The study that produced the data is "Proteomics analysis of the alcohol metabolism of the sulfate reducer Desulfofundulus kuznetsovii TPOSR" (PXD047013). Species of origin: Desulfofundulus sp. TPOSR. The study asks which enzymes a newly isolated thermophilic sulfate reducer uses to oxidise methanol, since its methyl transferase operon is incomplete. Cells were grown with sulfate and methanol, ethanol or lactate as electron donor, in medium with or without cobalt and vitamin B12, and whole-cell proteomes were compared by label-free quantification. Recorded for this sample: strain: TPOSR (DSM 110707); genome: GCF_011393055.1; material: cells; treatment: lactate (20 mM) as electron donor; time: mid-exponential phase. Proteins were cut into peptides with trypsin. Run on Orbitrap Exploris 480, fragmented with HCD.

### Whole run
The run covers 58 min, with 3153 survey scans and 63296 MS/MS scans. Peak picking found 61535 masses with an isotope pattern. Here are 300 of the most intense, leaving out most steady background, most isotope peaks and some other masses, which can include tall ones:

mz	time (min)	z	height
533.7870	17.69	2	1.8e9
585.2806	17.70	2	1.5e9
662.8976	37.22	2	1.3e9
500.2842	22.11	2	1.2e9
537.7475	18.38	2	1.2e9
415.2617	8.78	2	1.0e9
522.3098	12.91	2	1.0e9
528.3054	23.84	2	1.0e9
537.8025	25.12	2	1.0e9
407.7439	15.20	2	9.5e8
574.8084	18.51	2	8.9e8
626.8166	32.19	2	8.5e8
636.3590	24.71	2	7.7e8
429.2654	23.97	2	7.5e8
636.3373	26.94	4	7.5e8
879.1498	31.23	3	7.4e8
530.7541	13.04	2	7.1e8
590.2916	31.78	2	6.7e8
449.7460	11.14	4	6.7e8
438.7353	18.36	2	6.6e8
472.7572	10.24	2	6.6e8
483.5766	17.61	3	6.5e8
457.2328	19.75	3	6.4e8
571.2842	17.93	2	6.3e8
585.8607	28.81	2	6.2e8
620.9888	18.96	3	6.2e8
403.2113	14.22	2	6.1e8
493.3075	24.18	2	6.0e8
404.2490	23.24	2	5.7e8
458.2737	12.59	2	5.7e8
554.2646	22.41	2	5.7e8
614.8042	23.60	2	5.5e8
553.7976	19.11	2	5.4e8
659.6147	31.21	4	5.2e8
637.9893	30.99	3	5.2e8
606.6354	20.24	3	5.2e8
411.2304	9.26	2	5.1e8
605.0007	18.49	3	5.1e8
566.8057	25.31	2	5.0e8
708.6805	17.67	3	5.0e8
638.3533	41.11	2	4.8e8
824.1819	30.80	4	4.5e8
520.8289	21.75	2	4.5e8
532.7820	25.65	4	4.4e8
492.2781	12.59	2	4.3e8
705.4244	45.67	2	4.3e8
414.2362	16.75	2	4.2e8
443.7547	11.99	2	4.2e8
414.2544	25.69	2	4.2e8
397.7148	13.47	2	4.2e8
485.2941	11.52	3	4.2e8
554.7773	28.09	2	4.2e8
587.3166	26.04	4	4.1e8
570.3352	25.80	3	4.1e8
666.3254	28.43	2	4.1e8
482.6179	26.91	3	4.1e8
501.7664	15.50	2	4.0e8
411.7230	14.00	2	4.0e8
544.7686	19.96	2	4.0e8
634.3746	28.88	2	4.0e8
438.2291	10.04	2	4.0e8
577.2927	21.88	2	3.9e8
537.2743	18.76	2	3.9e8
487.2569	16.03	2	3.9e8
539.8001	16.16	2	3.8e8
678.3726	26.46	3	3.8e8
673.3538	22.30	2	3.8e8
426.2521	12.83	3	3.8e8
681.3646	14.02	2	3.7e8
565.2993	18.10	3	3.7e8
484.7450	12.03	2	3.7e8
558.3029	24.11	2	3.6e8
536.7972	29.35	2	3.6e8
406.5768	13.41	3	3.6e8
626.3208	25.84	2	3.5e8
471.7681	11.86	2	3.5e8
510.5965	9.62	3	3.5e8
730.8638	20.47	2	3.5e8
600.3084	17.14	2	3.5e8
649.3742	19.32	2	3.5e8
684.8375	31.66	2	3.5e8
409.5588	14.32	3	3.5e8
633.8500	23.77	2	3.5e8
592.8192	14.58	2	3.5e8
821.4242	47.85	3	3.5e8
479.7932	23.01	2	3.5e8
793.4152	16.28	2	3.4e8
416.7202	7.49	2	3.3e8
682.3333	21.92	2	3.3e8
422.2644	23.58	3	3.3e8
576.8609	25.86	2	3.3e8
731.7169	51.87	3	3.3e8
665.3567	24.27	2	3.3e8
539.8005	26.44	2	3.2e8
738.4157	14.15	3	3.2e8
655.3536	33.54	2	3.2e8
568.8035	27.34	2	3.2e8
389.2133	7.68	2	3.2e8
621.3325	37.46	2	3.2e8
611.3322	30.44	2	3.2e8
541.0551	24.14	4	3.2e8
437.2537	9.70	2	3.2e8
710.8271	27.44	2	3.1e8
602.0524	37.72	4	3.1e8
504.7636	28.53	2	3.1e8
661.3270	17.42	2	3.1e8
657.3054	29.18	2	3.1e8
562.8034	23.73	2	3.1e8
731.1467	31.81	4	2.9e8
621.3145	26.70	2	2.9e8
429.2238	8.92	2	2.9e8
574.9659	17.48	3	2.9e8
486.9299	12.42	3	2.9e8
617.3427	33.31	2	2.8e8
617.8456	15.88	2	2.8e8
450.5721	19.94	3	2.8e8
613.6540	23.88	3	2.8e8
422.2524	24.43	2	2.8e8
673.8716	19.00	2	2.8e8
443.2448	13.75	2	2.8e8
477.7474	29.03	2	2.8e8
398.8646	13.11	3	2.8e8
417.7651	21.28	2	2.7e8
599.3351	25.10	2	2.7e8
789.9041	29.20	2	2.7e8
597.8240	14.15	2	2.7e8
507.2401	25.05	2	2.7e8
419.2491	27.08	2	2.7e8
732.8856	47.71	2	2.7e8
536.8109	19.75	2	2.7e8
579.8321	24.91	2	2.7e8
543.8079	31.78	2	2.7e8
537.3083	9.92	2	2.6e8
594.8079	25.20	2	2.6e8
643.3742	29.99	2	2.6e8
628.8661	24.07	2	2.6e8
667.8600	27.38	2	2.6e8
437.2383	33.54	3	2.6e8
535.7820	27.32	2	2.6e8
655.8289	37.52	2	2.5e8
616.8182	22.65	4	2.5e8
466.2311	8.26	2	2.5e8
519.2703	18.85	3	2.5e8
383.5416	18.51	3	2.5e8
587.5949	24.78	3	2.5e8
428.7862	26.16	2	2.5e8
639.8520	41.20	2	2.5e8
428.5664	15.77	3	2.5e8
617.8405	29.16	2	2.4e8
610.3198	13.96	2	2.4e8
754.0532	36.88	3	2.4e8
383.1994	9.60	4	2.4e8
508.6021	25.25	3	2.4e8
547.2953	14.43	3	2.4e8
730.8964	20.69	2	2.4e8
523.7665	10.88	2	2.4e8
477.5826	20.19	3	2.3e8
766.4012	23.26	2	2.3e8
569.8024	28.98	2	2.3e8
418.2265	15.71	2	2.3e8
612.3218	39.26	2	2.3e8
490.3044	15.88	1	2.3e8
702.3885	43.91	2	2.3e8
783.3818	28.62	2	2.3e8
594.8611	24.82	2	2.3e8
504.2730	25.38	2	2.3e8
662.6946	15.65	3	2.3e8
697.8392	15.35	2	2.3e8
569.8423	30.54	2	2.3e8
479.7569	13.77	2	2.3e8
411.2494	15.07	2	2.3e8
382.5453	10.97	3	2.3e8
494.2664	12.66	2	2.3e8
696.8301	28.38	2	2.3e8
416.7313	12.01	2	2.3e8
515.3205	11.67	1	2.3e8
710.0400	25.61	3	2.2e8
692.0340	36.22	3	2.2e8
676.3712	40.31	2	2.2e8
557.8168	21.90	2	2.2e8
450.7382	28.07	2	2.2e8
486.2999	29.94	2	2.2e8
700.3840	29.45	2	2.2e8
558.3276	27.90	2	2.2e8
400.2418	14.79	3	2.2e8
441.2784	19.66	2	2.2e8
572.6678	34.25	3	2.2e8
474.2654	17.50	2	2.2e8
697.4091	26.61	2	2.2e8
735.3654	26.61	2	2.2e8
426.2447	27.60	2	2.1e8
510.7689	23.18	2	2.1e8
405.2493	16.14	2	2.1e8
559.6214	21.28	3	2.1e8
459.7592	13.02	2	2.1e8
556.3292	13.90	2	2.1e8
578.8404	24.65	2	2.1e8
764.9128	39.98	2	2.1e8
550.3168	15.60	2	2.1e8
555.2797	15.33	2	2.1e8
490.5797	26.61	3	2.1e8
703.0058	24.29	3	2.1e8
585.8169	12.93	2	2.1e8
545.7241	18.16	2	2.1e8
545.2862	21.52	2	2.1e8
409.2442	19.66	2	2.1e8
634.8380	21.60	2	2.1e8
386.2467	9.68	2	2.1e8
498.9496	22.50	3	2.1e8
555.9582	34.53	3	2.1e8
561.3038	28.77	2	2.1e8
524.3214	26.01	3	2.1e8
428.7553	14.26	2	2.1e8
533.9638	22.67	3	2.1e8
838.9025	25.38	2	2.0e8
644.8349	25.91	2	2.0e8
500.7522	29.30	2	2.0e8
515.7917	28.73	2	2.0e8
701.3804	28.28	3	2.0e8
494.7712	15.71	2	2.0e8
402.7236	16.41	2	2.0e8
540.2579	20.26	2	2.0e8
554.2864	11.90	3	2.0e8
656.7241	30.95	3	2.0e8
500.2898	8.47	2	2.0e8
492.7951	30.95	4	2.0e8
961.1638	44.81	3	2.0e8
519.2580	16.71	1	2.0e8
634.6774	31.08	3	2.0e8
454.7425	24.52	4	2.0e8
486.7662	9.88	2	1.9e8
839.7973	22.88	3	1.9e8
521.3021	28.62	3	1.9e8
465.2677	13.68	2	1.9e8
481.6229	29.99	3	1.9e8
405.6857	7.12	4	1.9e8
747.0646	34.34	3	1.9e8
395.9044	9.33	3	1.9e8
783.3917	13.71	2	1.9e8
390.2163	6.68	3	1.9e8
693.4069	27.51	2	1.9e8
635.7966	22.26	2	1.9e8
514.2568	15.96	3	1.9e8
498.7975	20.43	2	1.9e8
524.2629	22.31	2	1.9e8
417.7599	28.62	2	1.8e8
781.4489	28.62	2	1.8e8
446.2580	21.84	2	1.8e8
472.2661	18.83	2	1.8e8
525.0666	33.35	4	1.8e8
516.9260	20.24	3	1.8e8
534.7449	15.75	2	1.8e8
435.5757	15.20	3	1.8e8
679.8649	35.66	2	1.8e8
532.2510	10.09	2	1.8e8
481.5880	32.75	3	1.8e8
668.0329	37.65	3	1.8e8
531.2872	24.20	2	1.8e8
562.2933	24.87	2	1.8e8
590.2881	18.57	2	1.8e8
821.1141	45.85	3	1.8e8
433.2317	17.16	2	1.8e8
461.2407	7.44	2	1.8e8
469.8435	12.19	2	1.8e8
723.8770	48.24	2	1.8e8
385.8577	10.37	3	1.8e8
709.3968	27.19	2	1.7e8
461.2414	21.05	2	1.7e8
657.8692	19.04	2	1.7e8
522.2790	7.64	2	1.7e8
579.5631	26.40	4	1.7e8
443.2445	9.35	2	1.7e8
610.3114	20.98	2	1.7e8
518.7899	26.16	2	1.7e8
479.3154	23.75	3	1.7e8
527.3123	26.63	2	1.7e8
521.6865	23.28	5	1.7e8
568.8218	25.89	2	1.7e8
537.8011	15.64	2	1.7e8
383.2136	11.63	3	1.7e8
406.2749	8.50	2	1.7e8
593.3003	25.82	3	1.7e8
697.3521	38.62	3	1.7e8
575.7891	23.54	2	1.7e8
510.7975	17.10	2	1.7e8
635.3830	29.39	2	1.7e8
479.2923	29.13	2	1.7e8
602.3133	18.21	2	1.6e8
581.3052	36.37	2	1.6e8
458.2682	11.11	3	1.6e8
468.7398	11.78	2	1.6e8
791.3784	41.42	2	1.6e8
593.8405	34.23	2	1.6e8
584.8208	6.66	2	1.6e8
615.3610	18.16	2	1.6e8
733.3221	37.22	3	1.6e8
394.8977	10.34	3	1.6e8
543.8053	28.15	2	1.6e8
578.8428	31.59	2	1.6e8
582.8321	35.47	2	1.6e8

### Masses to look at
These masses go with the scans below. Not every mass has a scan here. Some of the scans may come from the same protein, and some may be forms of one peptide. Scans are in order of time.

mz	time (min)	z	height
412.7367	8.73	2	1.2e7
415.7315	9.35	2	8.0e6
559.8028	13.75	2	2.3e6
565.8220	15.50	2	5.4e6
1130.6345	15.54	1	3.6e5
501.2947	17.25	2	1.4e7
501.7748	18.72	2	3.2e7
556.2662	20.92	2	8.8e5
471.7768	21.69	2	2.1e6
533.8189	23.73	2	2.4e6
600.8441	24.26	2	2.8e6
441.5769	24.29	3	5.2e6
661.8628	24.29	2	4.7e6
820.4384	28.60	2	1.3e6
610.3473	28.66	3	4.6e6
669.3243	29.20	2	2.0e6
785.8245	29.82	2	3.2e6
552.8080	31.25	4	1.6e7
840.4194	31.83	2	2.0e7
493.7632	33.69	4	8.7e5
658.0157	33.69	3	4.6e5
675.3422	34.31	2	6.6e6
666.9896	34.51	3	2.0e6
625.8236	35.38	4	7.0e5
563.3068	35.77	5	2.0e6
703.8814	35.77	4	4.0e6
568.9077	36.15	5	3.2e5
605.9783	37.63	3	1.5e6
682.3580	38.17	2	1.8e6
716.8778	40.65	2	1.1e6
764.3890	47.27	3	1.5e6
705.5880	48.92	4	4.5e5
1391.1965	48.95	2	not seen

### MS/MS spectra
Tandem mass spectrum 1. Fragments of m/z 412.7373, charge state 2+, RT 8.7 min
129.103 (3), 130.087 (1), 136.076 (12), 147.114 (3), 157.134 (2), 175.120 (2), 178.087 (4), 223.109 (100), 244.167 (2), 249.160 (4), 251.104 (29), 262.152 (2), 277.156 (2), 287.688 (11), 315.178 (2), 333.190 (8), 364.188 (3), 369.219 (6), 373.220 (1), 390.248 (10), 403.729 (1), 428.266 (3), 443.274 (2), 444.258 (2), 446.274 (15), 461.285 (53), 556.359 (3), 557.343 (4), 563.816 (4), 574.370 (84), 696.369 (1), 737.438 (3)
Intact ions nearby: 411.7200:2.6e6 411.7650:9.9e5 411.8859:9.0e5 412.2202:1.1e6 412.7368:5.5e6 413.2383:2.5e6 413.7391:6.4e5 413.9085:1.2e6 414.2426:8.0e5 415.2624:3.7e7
Top candidate: SYLASRK, probability 99%
Peak labels:
y1 147.114
y3 390.248
y4 461.285
y5 574.370
y5++ 287.688
y6 737.438
y6++ 369.219
b2 251.104
b3 364.188
y1-H2O 129.103
y1-NH3 130.087
y3-NH3 373.220
y4-H2O 443.274
y4-NH3 444.258
y5-H2O 556.359
y5-NH3 557.343
a2 223.109
precursor-H2O++ 403.729
int. YL-CO 249.160
int. YL 277.156
int. ASR 315.178
int. LASR 428.266
Y immonium 136.076

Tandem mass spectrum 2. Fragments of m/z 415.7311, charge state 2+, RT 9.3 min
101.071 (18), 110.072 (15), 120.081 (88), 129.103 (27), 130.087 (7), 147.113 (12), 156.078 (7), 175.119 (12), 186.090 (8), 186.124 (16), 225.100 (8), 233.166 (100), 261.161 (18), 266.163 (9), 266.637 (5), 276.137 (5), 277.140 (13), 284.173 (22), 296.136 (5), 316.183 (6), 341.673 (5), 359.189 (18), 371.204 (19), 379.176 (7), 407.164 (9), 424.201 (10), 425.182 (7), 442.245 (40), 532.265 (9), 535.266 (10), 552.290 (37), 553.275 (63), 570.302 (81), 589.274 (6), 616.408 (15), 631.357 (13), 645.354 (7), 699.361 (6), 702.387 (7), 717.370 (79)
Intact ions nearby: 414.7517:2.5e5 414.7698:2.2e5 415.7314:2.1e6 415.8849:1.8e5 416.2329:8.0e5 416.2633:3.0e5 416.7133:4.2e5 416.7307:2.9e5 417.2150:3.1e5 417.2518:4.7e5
Top candidate: LFQASHK, probability 99%
Peak labels:
y1 147.113
y2 284.173
y3 371.204
y4 442.245
y5 570.302
y6 717.370
y6++ 359.189
b2 261.161
y1-H2O 129.103
y1-NH3 130.087
y2-H2O 266.163
y5-H2O 552.290
y5-NH3 553.275
y5-NH3++ 277.140
y6-H2O 699.361
a2 233.166
int. SH 225.100
int. FQ 276.137
int. ASH 296.136
Q immonium 101.071
H immonium 110.072
F immonium 120.081

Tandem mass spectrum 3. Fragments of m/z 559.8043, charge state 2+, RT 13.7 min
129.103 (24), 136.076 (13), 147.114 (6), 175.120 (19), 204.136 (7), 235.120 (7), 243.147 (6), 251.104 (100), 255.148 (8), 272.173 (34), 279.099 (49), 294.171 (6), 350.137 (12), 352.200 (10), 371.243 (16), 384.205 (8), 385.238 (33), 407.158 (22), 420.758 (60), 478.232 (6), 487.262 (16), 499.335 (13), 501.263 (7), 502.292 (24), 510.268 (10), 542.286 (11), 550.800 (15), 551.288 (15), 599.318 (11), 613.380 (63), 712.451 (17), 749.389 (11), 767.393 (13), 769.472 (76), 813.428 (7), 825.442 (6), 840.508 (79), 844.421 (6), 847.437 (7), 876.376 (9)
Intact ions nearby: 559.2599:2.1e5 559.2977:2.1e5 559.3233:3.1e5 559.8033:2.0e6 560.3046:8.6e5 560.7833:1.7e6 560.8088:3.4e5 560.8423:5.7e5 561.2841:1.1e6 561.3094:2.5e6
Top candidate: DYAGVNKVPR, probability 99%
Peak labels:
y1 175.120
y2 272.173
y3 371.243
y4 499.335
y5 613.380
y6 712.451
y7 769.472
y7++ 385.238
y8 840.508
y8++ 420.758
y9++ 502.292
b2 279.099
b3 350.137
b4 407.158
b8 847.437
y2-NH3 255.148
a2 251.104
precursor-H2O++ 550.800
precursor-NH3++ 551.288
int. NK 243.147
Y immonium 136.076

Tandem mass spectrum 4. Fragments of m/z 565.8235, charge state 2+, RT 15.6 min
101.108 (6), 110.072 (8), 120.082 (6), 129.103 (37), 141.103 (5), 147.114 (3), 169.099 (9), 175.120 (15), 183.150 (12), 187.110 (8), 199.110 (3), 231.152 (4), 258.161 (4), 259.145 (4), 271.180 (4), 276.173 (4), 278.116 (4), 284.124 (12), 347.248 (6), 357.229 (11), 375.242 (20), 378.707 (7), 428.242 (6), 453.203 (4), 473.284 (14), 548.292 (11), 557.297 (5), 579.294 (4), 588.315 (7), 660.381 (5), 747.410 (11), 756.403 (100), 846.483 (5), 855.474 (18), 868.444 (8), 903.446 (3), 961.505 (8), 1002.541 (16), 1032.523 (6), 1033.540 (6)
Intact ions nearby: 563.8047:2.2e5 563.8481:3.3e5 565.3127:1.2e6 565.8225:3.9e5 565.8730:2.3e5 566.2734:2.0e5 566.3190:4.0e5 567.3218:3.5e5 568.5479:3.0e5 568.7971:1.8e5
Top candidate: KFVPADGGLAR, probability 99%
Peak labels:
y1 175.120
y5 473.284
y6 588.315
y8 756.403
y8++ 378.707
y9 855.474
y9++ 428.242
y10 1002.541
b2 276.173
b3 375.242
b2-H2O 258.161
b2-NH3 259.145
b3-H2O 357.229
a1 101.108
a3 347.248
int. PA-CO 141.103
int. PA 169.099
int. PAD 284.124
F immonium 120.082

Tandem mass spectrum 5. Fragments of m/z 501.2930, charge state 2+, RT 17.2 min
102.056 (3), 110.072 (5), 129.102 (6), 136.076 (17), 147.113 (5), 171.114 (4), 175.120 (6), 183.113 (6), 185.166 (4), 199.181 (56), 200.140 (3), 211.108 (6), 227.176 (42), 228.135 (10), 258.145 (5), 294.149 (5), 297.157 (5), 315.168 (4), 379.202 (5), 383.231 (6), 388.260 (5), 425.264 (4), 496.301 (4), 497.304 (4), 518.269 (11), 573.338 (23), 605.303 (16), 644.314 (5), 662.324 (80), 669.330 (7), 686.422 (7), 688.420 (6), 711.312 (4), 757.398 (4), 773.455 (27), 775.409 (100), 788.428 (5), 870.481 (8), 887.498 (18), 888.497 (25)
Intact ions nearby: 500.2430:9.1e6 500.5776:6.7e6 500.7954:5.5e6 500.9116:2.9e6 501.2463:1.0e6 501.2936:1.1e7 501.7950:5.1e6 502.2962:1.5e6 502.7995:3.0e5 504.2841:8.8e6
Top candidate: ILLGSGTAGGR, probability 99%
Peak labels:
y1 175.120
y6 518.269
y7 605.303
y8 662.324
y9 775.409
y10 888.497
b2 227.176
y7-H2O++ 294.149
y8-H2O 644.314
y9-H2O 757.398
y9-H2O++ 379.202
y10-H2O 870.481
a2 199.181
int. LG 171.114
int. LGS 258.145
int. LGSG 315.168

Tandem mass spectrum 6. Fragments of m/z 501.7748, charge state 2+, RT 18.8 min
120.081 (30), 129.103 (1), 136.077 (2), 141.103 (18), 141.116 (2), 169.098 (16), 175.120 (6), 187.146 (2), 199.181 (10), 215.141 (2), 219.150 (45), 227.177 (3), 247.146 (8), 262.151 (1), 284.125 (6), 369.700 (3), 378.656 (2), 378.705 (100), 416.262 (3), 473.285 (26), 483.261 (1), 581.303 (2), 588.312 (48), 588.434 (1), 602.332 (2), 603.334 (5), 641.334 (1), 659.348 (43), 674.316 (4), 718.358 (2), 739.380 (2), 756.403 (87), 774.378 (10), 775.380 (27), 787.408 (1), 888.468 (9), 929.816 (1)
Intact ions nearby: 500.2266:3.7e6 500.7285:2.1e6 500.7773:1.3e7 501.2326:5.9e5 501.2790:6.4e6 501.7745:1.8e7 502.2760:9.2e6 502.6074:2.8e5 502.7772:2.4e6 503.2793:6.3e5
Relative to scan 4, this peptide measures about 128.10 Da lighter. Recurring here: scan 4's y1, y5, y6, y8 and y8++. Moved by the same mass: that scan's b3 to 247.146 (b2 here).
Top candidate: FVPADGGLAR, probability 99%
Peak labels:
y1 175.120
y4 416.262
y5 473.285
y6 588.312
y7 659.348
y8 756.403
y8++ 378.705
b2 247.146
y7-H2O 641.334
y8-H2O++ 369.700
b8-H2O 739.380
a2 219.150
int. PA-CO 141.103
int. PA 169.098
int. PAD 284.125
F immonium 120.081

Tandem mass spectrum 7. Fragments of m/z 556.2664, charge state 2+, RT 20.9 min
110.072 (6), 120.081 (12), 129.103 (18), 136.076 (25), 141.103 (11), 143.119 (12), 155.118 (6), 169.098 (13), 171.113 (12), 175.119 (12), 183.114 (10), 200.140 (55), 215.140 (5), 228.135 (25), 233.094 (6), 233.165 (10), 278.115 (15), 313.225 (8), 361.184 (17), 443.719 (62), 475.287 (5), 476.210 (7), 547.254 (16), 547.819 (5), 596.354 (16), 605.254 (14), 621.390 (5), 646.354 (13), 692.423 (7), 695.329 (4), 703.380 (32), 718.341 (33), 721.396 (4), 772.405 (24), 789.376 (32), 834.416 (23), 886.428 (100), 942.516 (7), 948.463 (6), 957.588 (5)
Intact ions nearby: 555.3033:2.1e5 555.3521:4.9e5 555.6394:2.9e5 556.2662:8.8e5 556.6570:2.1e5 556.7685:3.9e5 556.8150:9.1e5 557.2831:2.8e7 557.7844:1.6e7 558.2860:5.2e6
Top candidate: YNMGGALTER, probability 99%
Peak labels:
y1 175.119
y6 646.354
y7 703.380
y8 834.416
y9 948.463
b2 278.115
Y immonium 136.076

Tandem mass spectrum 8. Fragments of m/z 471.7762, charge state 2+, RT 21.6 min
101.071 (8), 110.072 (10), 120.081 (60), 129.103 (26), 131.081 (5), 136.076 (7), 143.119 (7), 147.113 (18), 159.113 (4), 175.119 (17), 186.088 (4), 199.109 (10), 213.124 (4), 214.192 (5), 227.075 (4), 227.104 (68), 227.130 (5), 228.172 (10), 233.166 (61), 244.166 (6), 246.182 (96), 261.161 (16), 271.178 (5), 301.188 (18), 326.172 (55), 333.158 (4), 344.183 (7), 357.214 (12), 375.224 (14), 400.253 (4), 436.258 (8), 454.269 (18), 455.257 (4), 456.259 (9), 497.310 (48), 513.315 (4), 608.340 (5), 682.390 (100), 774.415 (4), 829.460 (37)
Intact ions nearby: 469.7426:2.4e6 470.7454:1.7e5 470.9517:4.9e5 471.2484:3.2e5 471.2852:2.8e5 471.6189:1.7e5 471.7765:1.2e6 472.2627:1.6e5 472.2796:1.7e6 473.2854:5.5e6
Top candidate: LFGQPVGPK, probability 99%
Peak labels:
y1 147.113
y2 244.166
y3 301.188
y4 400.253
y5 497.310
y7 682.390
y8 829.460
b2 261.161
y1-H2O 129.103
y6-NH3 608.340
a2 233.166
int. GQ 186.088
int. FGQ 333.158
Q immonium 101.071
F immonium 120.081

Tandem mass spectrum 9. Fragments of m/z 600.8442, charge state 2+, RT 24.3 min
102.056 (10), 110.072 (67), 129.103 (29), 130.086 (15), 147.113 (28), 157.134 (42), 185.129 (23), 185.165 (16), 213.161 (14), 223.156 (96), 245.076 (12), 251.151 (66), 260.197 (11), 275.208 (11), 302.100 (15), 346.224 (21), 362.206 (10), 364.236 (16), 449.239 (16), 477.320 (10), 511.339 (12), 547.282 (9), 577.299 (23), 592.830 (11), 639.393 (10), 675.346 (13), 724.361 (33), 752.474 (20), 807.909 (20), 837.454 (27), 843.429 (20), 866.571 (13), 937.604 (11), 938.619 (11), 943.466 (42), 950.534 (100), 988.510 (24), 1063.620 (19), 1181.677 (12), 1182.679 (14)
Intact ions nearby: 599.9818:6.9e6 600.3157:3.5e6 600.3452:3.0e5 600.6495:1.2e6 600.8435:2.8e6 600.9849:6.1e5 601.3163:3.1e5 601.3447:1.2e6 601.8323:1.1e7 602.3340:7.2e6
Top candidate: HILLFGASGTGK, probability 99%
Peak labels:
y1 147.113
y4 362.206
y5 449.239
y7 577.299
y8 724.361
y9 837.454
y10 950.534
y11 1063.620
b2 251.151
b3 364.236
b4 477.320
y1-H2O 129.103
y1-NH3 130.086
b3-H2O 346.224
a2 223.156
H immonium 110.072

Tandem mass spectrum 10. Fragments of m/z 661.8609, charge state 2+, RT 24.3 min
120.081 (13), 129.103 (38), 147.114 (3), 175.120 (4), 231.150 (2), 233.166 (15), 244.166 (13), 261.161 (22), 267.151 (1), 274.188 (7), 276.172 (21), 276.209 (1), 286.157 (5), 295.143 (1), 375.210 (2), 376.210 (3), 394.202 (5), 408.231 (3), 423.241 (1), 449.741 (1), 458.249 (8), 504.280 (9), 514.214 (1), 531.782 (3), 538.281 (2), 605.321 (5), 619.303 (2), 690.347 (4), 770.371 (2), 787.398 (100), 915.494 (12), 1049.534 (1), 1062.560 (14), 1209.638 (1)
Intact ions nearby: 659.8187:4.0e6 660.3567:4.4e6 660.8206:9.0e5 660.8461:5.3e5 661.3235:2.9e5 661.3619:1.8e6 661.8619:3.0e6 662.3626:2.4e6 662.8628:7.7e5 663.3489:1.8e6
Top candidate: LFFKPADTEVR, probability 99%
Peak labels:
y1 175.120
y2 274.188
y4 504.280
y5 619.303
y6 690.347
y7 787.398
y7++ 394.202
y8 915.494
y8++ 458.249
y9 1062.560
y9++ 531.782
y10 1209.638
y10++ 605.321
b2 261.161
b3 408.231
b9 1049.534
y7-NH3 770.371
y8-NH3++ 449.741
a2 233.166
int. FF-CO 267.151
int. FK 276.172
int. FF 295.143
int. FFK 423.241
int. PADTE 514.214
F immonium 120.081

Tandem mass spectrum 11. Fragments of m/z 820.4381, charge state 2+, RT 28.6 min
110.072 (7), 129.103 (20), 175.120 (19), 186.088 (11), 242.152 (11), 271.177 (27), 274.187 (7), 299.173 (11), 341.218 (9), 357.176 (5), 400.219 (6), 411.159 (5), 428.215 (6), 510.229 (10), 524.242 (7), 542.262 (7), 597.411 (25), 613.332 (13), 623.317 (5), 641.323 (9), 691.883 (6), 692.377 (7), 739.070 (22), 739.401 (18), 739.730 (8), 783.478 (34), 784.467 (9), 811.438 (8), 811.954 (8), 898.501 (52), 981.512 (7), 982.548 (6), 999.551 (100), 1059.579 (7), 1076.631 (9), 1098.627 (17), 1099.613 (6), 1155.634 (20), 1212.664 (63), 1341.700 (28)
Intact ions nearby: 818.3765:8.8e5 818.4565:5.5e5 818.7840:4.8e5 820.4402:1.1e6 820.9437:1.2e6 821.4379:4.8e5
Top candidate: AGGLEGGVTN(deam)GEPLIVR, probability 98%
Peak labels:
y1 175.120
y2 274.187
y5 597.411
y7 783.478
y8 898.501
y9 999.551
y10 1098.627
y11 1155.634
y12 1212.664
y13 1341.700
b3 186.088
b4 299.173
b5 428.215
b7 542.262
b8 641.323
b7-H2O 524.242
b8-H2O 623.317
a4 271.177
a5 400.219
a8 613.332
precursor-H2O++ 811.438
int. GGLE 357.176

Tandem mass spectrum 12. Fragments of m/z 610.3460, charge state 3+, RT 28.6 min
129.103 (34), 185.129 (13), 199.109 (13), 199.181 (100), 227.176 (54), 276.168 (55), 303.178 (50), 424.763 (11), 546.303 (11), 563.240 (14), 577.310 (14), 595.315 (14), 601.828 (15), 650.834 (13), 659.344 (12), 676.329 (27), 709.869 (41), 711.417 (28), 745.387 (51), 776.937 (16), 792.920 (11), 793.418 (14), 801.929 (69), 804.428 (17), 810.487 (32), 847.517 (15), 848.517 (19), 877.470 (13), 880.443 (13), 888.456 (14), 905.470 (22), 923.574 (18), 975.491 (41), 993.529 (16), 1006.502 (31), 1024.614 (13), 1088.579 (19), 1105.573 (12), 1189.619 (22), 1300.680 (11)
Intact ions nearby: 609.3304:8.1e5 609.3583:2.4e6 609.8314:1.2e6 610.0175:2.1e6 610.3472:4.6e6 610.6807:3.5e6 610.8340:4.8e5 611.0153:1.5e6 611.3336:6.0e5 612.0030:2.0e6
Top candidate: LILATQTLSNLDKDQR, probability 99%
Peak labels:
y2 303.178
y4 546.303
y7 888.456
y8 975.491
y9 1088.579
y10 1189.619
y10++ 595.315
y11++ 659.344
y12++ 709.869
y13++ 745.387
y14++ 801.929
b2 227.176
y11-NH3++ 650.834
y14-H2O++ 792.920
y14-NH3++ 793.418
a2 199.181
int. LA 185.129

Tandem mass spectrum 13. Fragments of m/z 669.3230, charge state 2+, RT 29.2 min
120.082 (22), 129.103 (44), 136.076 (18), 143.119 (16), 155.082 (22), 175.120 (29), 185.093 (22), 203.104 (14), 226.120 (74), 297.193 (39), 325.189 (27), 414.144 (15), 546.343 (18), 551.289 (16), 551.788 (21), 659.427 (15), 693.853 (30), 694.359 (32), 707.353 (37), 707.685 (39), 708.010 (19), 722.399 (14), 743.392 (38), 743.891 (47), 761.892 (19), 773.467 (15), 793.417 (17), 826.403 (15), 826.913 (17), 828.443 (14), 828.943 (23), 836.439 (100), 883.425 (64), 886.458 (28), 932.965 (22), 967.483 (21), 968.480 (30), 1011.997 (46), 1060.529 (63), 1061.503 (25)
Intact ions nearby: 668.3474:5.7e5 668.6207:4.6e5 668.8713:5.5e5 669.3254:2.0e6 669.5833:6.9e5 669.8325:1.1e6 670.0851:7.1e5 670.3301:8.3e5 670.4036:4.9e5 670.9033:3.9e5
Top candidate: GGGAQMPGFMGISK, probability 60%
Peak labels:
y8 836.439
y9 967.483
y1-H2O 129.103
F immonium 120.082

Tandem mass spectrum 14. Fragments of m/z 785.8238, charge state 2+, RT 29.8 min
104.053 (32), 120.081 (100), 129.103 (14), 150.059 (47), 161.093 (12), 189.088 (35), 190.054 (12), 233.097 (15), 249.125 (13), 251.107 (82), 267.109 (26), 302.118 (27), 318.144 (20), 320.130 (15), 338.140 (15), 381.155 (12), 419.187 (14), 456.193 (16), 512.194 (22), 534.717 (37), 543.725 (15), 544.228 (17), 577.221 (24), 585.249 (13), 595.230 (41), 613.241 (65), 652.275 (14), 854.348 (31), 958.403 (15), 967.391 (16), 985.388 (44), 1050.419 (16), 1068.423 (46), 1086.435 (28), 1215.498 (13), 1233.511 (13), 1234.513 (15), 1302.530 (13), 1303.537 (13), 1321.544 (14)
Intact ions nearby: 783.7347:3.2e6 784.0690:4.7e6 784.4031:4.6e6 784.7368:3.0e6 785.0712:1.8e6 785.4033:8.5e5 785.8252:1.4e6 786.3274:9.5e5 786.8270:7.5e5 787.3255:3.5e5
Top candidate: EHGGMTPSGMTFSTM, probability 99%
Peak labels:
y1 150.059
y2 251.107
y3 338.140
y9 958.403
b2 267.109
b4 381.155
b5 512.194
b6 613.241
b9 854.348
b10 985.388
b11 1086.435
b11++ 543.725
b12 1233.511
y2-H2O 233.097
y3-H2O 320.130
b6-H2O 595.230
b11-H2O 1068.423
b11-H2O++ 534.717
b12-H2O 1215.498
b13-H2O 1302.530
a6 585.249
int. ST-CO 161.093
int. ST 189.088
int. TF 249.125
M immonium 104.053
F immonium 120.081
b11++ iso1 544.228
b12 iso1 1234.513
b13-H2O iso1 1303.537

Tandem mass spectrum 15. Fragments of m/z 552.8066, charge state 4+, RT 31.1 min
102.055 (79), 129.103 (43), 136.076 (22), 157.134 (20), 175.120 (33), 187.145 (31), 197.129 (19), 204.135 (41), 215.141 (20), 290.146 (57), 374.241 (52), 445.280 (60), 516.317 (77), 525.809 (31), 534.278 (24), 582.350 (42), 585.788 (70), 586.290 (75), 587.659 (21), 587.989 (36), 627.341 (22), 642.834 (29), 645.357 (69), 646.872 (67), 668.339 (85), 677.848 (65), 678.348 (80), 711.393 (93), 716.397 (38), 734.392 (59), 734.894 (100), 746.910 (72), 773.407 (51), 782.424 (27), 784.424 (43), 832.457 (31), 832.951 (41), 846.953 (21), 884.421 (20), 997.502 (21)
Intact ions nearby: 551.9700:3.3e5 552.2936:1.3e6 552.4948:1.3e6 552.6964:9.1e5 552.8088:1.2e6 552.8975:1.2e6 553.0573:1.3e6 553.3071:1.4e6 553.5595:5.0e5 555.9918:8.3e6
Top candidate: ALKDQLRPQLEEAAEAAGLGK, probability 99%
Peak labels:
y2 204.135
y4 374.241
y5 445.280
y6 516.317
y7 645.357
y8 716.397
b9++ 525.809
b10++ 582.350
b11++ 646.872
b12++ 711.393
b13++ 746.910
b14++ 782.424
b15++ 846.953
y1-H2O 129.103
a2 157.134
E immonium 102.055

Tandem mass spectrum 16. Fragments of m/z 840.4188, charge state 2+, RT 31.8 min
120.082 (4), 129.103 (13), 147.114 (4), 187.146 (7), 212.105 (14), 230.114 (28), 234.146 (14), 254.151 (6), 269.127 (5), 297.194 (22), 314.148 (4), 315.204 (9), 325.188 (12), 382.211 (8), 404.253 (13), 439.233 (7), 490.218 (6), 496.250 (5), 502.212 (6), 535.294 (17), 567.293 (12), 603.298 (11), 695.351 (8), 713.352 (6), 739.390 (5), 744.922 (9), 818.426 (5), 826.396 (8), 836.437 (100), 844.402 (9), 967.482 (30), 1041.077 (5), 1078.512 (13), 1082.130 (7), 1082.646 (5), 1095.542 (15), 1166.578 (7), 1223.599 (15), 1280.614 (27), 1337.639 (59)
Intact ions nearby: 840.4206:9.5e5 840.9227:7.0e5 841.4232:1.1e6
Top candidate: AGTIGGGAQMPGFMGISK, probability 99%
Peak labels:
y1 147.114
y2 234.146
y4 404.253
y5 535.294
y7 739.390
y8 836.437
y9 967.482
y10 1095.542
y11 1166.578
y12 1223.599
y13 1280.614
y14 1337.639
b3 230.114
b10 844.402
y1-H2O 129.103
y8-H2O 818.426
y10-NH3 1078.512
y12-H2O++ 603.298
b3-H2O 212.105
b4-H2O 325.188
b5-H2O 382.211
b6-H2O 439.233
b7-H2O 496.250
b8-H2O 567.293
b9-H2O 695.351
b10-H2O 826.396
int. GGAQ 314.148
int. PGFMG 490.218
F immonium 120.082

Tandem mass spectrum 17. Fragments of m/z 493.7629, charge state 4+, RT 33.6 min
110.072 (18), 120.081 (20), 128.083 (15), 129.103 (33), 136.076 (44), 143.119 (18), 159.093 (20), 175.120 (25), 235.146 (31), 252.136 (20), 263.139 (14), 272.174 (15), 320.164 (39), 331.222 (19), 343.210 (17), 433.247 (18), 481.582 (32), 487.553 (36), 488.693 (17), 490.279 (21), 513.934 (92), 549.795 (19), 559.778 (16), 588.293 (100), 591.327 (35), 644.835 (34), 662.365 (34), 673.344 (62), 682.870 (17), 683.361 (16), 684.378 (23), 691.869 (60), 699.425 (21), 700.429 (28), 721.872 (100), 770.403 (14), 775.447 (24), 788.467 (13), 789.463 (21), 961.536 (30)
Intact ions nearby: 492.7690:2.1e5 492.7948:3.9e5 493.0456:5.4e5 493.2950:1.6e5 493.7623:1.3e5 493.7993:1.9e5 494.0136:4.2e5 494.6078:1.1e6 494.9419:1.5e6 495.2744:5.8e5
Top candidate: VYGLPPGLGSYVHWDRR, probability 99%
Peak labels:
y1 175.120
y2 331.222
y8++ 559.778
y9++ 588.293
y10++ 644.835
y11++ 673.344
y12++ 721.872
y12+++ 481.582
y13++ 770.403
y13+++ 513.934
b2 263.139
b3 320.164
b4 433.247
b7 684.378
a2 235.146
int. PPG 252.136
H immonium 110.072
Y immonium 136.076
W immonium 159.093

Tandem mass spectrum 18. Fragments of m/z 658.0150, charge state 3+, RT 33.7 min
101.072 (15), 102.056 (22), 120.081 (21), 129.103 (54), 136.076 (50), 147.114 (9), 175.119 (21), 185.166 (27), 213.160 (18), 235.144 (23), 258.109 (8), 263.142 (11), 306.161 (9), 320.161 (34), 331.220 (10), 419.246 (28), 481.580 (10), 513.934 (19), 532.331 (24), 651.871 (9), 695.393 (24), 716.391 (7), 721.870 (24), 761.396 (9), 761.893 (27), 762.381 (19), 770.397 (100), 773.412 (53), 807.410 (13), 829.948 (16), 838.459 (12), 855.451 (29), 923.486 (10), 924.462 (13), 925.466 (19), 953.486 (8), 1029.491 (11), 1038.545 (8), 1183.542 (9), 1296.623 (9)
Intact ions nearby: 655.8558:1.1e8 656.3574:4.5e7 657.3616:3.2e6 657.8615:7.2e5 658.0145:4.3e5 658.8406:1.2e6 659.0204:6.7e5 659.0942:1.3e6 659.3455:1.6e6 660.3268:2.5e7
Same neutral mass as scan 17, in a different charge state and at about the same time. Recurring here: that scan's b2, b3, y1, y2, y12++ and y13++.
Top candidate: VYGLPPGLGSYVHWDRR, probability 90%
Peak labels:
y1 175.119
y2 331.220
y12++ 721.870
y13++ 770.397
y15++ 855.451
b2 263.142
b3 320.161
y13-H2O++ 761.396
a2 235.144
Y immonium 136.076
Likely also present: VLFSKYAGNEVKIDDEEYLIMR, charge 4, m/z 658.84; its peaks: b2 213.160, y2 306.161, y3 419.246, y4 532.331, y5 695.393, y10 1296.623

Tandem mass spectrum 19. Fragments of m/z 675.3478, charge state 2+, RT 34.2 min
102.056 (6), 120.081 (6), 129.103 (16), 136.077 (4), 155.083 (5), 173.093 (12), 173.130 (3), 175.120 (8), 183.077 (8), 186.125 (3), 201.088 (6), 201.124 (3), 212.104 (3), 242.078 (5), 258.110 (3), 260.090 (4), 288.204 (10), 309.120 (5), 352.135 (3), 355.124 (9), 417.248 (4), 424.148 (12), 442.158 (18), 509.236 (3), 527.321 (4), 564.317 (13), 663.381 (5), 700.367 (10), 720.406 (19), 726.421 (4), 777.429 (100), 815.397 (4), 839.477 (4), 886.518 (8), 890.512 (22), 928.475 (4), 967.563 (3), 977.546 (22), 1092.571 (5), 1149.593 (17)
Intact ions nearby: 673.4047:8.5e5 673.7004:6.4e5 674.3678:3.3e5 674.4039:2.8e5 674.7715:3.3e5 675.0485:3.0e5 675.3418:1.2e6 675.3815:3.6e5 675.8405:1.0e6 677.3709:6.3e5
Top candidate: EAGDSLGGVFEIR, probability 90%
Peak labels:
y1 175.120
y2 288.204
y3 417.248
y4 564.317
y5 663.381
y6 720.406
y7 777.429
y8 890.512
y9 977.546
y10 1092.571
y11 1149.593
b2 201.088
b3 258.110
b2-H2O 183.077
b4-H2O 355.124
b5-H2O 442.158
a1 102.056
a2 173.093
int. SL-CO 173.130
int. SL 201.124
int. GDS-H2O 242.078
int. GDS 260.090
F immonium 120.081

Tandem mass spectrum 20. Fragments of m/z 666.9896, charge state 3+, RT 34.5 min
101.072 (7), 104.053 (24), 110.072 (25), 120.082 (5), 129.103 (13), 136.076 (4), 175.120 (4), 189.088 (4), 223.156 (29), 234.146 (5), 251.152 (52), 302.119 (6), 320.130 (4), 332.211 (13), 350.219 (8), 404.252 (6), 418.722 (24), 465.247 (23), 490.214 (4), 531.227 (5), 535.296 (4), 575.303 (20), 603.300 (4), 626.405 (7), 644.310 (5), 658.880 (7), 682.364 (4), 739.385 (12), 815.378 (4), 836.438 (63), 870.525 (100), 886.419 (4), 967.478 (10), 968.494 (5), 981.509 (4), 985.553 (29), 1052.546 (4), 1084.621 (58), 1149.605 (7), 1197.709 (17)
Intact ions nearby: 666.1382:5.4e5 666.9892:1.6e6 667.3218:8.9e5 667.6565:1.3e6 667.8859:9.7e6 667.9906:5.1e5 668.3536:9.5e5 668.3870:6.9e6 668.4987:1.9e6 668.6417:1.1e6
Against scan 16, this peptide measures about 319.12 Da heavier. Shared peaks include that scan's y2, y4, y5, y7, y8 and y9.
Top candidate: STMAGTIGGGAQMPGFMGISK, probability 90%
Peak labels:
y2 234.146
y4 404.252
y5 535.296
y6 682.364
y7 739.385
y8 836.438
y8++ 418.722
y9 967.478
b2 189.088
b3 320.130
y1-H2O 129.103
y12-H2O++ 603.300
b3-H2O 302.119
b6-H2O 531.227
b7-H2O 644.310
b10-H2O 815.378
b11-H2O 886.419
int. PGFMG 490.214
Q immonium 101.072
M immonium 104.053
F immonium 120.082

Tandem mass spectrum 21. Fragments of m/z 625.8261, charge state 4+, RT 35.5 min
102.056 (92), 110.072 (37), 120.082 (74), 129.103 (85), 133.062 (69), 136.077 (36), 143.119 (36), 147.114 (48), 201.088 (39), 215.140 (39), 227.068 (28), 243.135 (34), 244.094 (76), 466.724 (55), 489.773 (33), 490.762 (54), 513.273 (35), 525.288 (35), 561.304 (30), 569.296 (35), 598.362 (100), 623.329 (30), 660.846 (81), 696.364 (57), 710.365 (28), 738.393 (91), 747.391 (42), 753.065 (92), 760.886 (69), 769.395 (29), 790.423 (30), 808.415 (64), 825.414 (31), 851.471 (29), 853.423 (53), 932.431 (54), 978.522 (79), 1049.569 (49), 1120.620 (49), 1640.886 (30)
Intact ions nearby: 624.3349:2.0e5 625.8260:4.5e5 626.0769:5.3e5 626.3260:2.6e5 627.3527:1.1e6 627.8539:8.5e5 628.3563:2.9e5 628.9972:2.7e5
Top candidate: DQLRPQLEEAAEAAGLGKDFVDK, probability 99%
Peak labels:
y1 147.114
y7 808.415
y9 978.522
y9++ 489.773
y10 1049.569
y10++ 525.288
y11 1120.620
y13++ 660.846
y14++ 696.364
y15++ 760.886
y16++ 825.414
y21+++ 753.065
b2 244.094
b4 513.273
b6 738.393
b7 851.471
b8++ 490.762
y1-H2O 129.103
y7-H2O 790.423
b2-NH3 227.068
int. EA 201.088
int. LE-CO 215.140
int. LE 243.135
E immonium 102.056
F immonium 120.082

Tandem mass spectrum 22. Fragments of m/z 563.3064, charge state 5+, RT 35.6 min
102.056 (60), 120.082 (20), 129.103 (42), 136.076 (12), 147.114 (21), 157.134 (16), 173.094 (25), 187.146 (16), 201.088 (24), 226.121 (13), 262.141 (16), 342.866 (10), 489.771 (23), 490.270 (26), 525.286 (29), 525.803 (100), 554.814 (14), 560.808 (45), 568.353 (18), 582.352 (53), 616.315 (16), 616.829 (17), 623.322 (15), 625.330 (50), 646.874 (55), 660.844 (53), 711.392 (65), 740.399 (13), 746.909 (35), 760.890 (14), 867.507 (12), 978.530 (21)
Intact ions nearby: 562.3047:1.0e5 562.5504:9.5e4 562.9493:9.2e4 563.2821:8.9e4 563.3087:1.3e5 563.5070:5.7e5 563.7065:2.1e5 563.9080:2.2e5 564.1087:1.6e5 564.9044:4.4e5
Relative to scan 21, the neutral mass is about 312.22 Da heavier. Recurring here: that scan's y1, y9, y9++, y10++, y13++ and y15++. Moved by the same mass, divided by the ion's charge: scan 21's b8++ to 646.874 (b11++ here).
Top candidate: ALKDQLRPQLEEAAEAAGLGKDFVDK, probability 90%
Peak labels:
y1 147.114
y2 262.141
y9 978.530
y9++ 489.771
y10++ 525.286
y11++ 560.808
y12++ 625.330
y13++ 660.844
y15++ 760.890
b9++ 525.803
b10++ 582.352
b11++ 646.874
b12++ 711.392
b13++ 746.909
y1-H2O 129.103
y4-H2O 490.270
y12-H2O++ 616.315
a2 157.134
int. EA-CO 173.094
int. EA 201.088
int. PQ 226.121
E immonium 102.056
F immonium 120.082

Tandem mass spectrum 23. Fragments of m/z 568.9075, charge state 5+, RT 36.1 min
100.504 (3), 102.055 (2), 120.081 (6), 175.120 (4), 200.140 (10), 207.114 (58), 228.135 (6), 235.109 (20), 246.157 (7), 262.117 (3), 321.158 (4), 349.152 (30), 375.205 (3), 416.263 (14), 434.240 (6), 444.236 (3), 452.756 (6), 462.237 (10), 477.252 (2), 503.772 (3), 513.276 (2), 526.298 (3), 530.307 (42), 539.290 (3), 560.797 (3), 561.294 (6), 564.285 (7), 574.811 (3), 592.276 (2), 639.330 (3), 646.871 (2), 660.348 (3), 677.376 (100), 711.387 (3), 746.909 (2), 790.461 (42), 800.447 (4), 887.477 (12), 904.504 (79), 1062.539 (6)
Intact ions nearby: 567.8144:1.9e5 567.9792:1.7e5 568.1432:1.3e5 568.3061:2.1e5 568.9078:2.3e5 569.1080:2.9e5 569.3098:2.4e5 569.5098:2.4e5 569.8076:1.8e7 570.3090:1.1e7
Top candidate: not identified

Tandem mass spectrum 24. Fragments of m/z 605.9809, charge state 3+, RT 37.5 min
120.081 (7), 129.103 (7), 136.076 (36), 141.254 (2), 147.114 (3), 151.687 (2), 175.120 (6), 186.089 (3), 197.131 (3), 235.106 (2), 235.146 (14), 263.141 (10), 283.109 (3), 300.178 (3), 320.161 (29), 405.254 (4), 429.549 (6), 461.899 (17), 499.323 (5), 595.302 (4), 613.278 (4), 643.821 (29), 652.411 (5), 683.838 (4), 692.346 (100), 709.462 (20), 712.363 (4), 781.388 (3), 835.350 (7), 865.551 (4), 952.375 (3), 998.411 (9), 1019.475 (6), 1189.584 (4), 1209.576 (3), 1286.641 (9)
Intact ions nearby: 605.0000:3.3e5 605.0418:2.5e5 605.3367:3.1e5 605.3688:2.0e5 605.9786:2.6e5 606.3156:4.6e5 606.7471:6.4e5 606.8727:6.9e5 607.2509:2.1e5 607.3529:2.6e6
Relative to scan 17, this peptide measures about 156.10 Da lighter. Recurring here: scan 17's b2, b3 and y1. Moved by the same mass, divided by the ion's charge: that scan's y11++ to 595.302 (y10++ here), y12++ to 643.821 (y11++ here), y13++ to 692.346 (y12++ here).
Top candidate: VYGLPPGLGSYVHWDR, probability 99%
Peak labels:
y1 175.120
y4 613.278
y5 712.363
y8 1019.475
y10 1189.584
y10++ 595.302
y11 1286.641
y11++ 643.821
y12++ 692.346
b2 263.141
b3 320.161
y12-NH3++ 683.838
a2 235.146
Y immonium 136.076

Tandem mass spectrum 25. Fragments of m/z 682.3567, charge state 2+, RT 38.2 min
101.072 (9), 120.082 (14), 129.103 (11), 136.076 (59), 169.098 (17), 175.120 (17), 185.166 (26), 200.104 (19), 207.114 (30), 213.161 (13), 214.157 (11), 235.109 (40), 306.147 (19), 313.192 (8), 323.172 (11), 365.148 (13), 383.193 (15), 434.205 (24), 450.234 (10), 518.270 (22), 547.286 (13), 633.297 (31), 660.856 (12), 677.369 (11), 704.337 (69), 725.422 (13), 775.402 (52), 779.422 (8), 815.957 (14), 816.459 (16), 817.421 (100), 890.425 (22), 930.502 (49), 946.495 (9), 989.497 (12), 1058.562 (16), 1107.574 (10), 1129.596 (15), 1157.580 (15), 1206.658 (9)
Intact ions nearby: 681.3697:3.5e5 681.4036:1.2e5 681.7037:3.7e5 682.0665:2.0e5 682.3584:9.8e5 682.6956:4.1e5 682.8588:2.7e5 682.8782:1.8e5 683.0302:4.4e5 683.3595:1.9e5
Top candidate: SFAQILADATNGR, probability 99%
Peak labels:
y1 175.120
y5 518.270
y6 633.297
y7 704.337
y8 817.421
y9 930.502
y10 1058.562
y11 1129.596
b2 235.109
b3 306.147
b4 434.205
b5 547.286
a2 207.114
int. AQ 200.104
Q immonium 101.072
F immonium 120.082

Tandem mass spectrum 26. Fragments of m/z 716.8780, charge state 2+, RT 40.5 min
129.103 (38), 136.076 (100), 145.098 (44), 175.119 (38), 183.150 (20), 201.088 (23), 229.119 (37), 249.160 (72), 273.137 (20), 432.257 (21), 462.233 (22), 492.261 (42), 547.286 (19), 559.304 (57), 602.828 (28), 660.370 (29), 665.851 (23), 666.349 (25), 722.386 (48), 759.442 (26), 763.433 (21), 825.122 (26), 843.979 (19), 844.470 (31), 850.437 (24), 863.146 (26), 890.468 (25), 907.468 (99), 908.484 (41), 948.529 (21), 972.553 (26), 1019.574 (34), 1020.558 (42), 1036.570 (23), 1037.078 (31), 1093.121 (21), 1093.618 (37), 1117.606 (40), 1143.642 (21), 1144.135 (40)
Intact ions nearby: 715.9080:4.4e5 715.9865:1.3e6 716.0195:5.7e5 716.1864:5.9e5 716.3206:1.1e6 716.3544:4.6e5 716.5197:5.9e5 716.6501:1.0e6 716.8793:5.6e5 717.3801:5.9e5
Top candidate: LDSPLGQFLTEGR, probability 99%
Peak labels:
y1 175.119
y4 462.233
y6 722.386
y7 850.437
y8 907.468
y9 1020.558
y10 1117.606
y10++ 559.304
y11++ 602.828
b2 229.119

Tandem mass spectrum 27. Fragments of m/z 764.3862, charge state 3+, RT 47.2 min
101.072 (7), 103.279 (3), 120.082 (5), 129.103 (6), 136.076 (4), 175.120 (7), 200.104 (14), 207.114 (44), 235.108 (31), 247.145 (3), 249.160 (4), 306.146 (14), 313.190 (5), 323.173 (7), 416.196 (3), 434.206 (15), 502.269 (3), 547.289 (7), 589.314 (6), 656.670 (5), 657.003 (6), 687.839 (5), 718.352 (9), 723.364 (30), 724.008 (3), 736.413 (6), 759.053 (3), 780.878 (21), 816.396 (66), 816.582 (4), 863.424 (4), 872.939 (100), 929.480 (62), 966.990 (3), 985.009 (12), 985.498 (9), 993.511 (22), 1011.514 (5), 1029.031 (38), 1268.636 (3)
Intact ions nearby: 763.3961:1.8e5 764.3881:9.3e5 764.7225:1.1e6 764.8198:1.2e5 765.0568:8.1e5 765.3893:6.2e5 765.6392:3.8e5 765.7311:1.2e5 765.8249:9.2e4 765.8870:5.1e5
Compared with scan 25, the neutral mass is about 927.44 Da heavier. Recurring here: that scan's b2, b3, b4, b5 and y1.
Top candidate: SFAQILADATNGRIDEWVER, probability 99%
Peak labels:
y1 175.120
y4 589.314
y5 718.352
y11++ 687.839
y12++ 723.364
y13++ 780.878
y14++ 816.396
y15++ 872.939
y16++ 929.480
y17++ 993.511
y18++ 1029.031
b2 235.108
b3 306.146
b4 434.206
b5 547.289
b4-H2O 416.196
b18-H2O++ 985.498
a2 207.114
int. AQ 200.104
int. AQI 313.190
Q immonium 101.072
F immonium 120.082

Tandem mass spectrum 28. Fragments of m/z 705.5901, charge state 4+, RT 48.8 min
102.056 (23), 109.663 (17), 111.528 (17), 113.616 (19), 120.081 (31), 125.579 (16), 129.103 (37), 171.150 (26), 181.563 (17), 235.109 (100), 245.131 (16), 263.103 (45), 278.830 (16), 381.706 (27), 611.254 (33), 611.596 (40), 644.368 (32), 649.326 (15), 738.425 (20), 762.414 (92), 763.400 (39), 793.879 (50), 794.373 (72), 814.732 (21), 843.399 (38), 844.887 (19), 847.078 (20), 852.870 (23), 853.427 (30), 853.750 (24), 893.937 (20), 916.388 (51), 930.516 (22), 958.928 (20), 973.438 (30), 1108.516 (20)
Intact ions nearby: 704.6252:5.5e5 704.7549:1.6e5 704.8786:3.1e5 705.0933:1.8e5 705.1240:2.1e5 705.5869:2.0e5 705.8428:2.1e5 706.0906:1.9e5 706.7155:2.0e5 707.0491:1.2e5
Top candidate: DFVDKIADETVGTSGEEILPFLEEK plus a potassium ion in place of a proton (+37.956 Da), site not determined, probability 40%
Peak labels:
y6 762.414
y6++ 381.706
y14++ 793.879
y15++ 843.399
y16++ 893.937
b2 263.103
b17++ 916.388
y1-H2O 129.103
a2 235.109
E immonium 102.056
F immonium 120.081

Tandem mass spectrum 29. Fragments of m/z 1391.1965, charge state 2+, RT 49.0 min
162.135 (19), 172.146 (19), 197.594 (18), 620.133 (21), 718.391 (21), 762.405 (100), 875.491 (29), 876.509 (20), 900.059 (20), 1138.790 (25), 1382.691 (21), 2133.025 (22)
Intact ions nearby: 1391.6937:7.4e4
Top candidate: DFVDKIADETVGTSGEEILPFLEEK, probability 60%
Peak labels:
y6 762.405
y7 875.491
b6 718.391
precursor-NH3++ 1382.691

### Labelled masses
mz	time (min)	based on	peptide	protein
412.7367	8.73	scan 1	SYLASRK	CO-methylating acetyl-CoA synthase (A0A1M6DN89)
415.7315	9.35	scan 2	LFQASHK	DNA helicase HerA, contains HAS-barrel and ATPase domains (A0A1M6LMF1)
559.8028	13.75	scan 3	DYAGVNKVPR	Alcohol dehydrogenase (A0A1M6F877)
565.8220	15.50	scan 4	KFVPADGGLAR	CO-methylating acetyl-CoA synthase (A0A1M6DN89)
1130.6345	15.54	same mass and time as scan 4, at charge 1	KFVPADGGLAR	CO-methylating acetyl-CoA synthase (A0A1M6DN89)
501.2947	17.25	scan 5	ILLGSGTAGGR	DNA helicase HerA, contains HAS-barrel and ATPase domains (A0A1M6LMF1)
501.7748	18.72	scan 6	FVPADGGLAR	CO-methylating acetyl-CoA synthase (A0A1M6DN89)
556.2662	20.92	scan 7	YNMGGALTER	L-lactate oxidase (A0A6N7IS66)
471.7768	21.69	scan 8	LFGQPVGPK	L-lactate oxidase (A0A6N7IS66)
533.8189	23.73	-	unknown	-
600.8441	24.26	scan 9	HILLFGASGTGK	DNA helicase HerA, contains HAS-barrel and ATPase domains (A0A1M6LMF1)
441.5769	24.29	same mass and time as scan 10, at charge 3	LFFKPADTEVR	DNA helicase HerA, contains HAS-barrel and ATPase domains (A0A1M6LMF1)
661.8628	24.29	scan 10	LFFKPADTEVR	DNA helicase HerA, contains HAS-barrel and ATPase domains (A0A1M6LMF1)
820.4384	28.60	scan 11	AGGLEGGVTN(deam)GEPLIVR	aroC
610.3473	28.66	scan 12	LILATQTLSNLDKDQR	DNA helicase HerA, contains HAS-barrel and ATPase domains (A0A1M6LMF1)
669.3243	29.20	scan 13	GGGAQMPGFMGISK (uncertain)	CO-methylating acetyl-CoA synthase (A0A1M6DN89), if the peptide is right
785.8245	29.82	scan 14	EHGGMTPSGMTFSTM	CO-methylating acetyl-CoA synthase (A0A1M6DN89)
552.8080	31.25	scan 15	ALKDQLRPQLEEAAEAAGLGK	CO-methylating acetyl-CoA synthase (A0A1M6DN89)
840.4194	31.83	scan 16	AGTIGGGAQMPGFMGISK	CO-methylating acetyl-CoA synthase (A0A1M6DN89)
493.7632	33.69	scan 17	VYGLPPGLGSYVHWDRR	aroC
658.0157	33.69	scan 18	VYGLPPGLGSYVHWDRR	aroC
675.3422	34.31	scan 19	EAGDSLGGVFEIR	aroC
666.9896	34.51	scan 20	STMAGTIGGGAQMPGFMGISK	CO-methylating acetyl-CoA synthase (A0A1M6DN89)
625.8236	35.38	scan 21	DQLRPQLEEAAEAAGLGKDFVDK	CO-methylating acetyl-CoA synthase (A0A1M6DN89)
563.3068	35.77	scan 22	ALKDQLRPQLEEAAEAAGLGKDFVDK	CO-methylating acetyl-CoA synthase (A0A1M6DN89)
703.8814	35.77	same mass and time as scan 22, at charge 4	ALKDQLRPQLEEAAEAAGLGKDFVDK	CO-methylating acetyl-CoA synthase (A0A1M6DN89)
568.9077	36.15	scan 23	unknown	-
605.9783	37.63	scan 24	VYGLPPGLGSYVHWDR	aroC
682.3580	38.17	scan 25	SFAQILADATNGR	DNA helicase HerA, contains HAS-barrel and ATPase domains (A0A1M6LMF1)
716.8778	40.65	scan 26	LDSPLGQFLTEGR	DNA helicase HerA, contains HAS-barrel and ATPase domains (A0A1M6LMF1)
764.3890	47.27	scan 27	SFAQILADATNGRIDEWVER	DNA helicase HerA, contains HAS-barrel and ATPase domains (A0A1M6LMF1)
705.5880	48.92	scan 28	DFVDKIADETVGTSGEEILPFLEEK + a potassium ion in place of a proton (+37.956 Da) (site open) (only a guess)	CO-methylating acetyl-CoA synthase (A0A1M6DN89), if the peptide is right
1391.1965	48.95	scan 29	DFVDKIADETVGTSGEEILPFLEEK (uncertain)	CO-methylating acetyl-CoA synthase (A0A1M6DN89), if the peptide is right

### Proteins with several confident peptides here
- Scans 1, 4, 6, 14, 15, 16, 20, 21 and 22: 9 peptides of CO-methylating acetyl-CoA synthase (SAMN02745219_00980, A0A1M6DN89, Desulfofundulus thermosubterraneus). These scans cover residues 620-669 and 676-701 of its 732 residues. Scans 13, 28 and 29 may belong here too.
- Scans 2, 5, 9, 10, 12, 25, 26 and 27: 8 peptides of DNA helicase HerA, contains HAS-barrel and ATPase domains (SAMN02745219_03189, A0A1M6LMF1, Desulfofundulus thermosubterraneus). These scans cover residues 18-28, 43-54, 277-289, 295-310 and 313-350 of its 390 residues.
- Scans 7 and 8: 2 peptides of L-lactate oxidase (GFC01_11715, A0A6N7IS66, Desulfofundulus thermobenzoicus). These scans cover residues 93-102 and 185-193 of its 343 residues.
- Scans 11, 17, 18, 19 and 24: 4 peptides of Chorismate synthase (aroC, A0A1M6GF16, Desulfofundulus thermosubterraneus). These scans cover residues 268-297 and 350-366 of its 449 residues.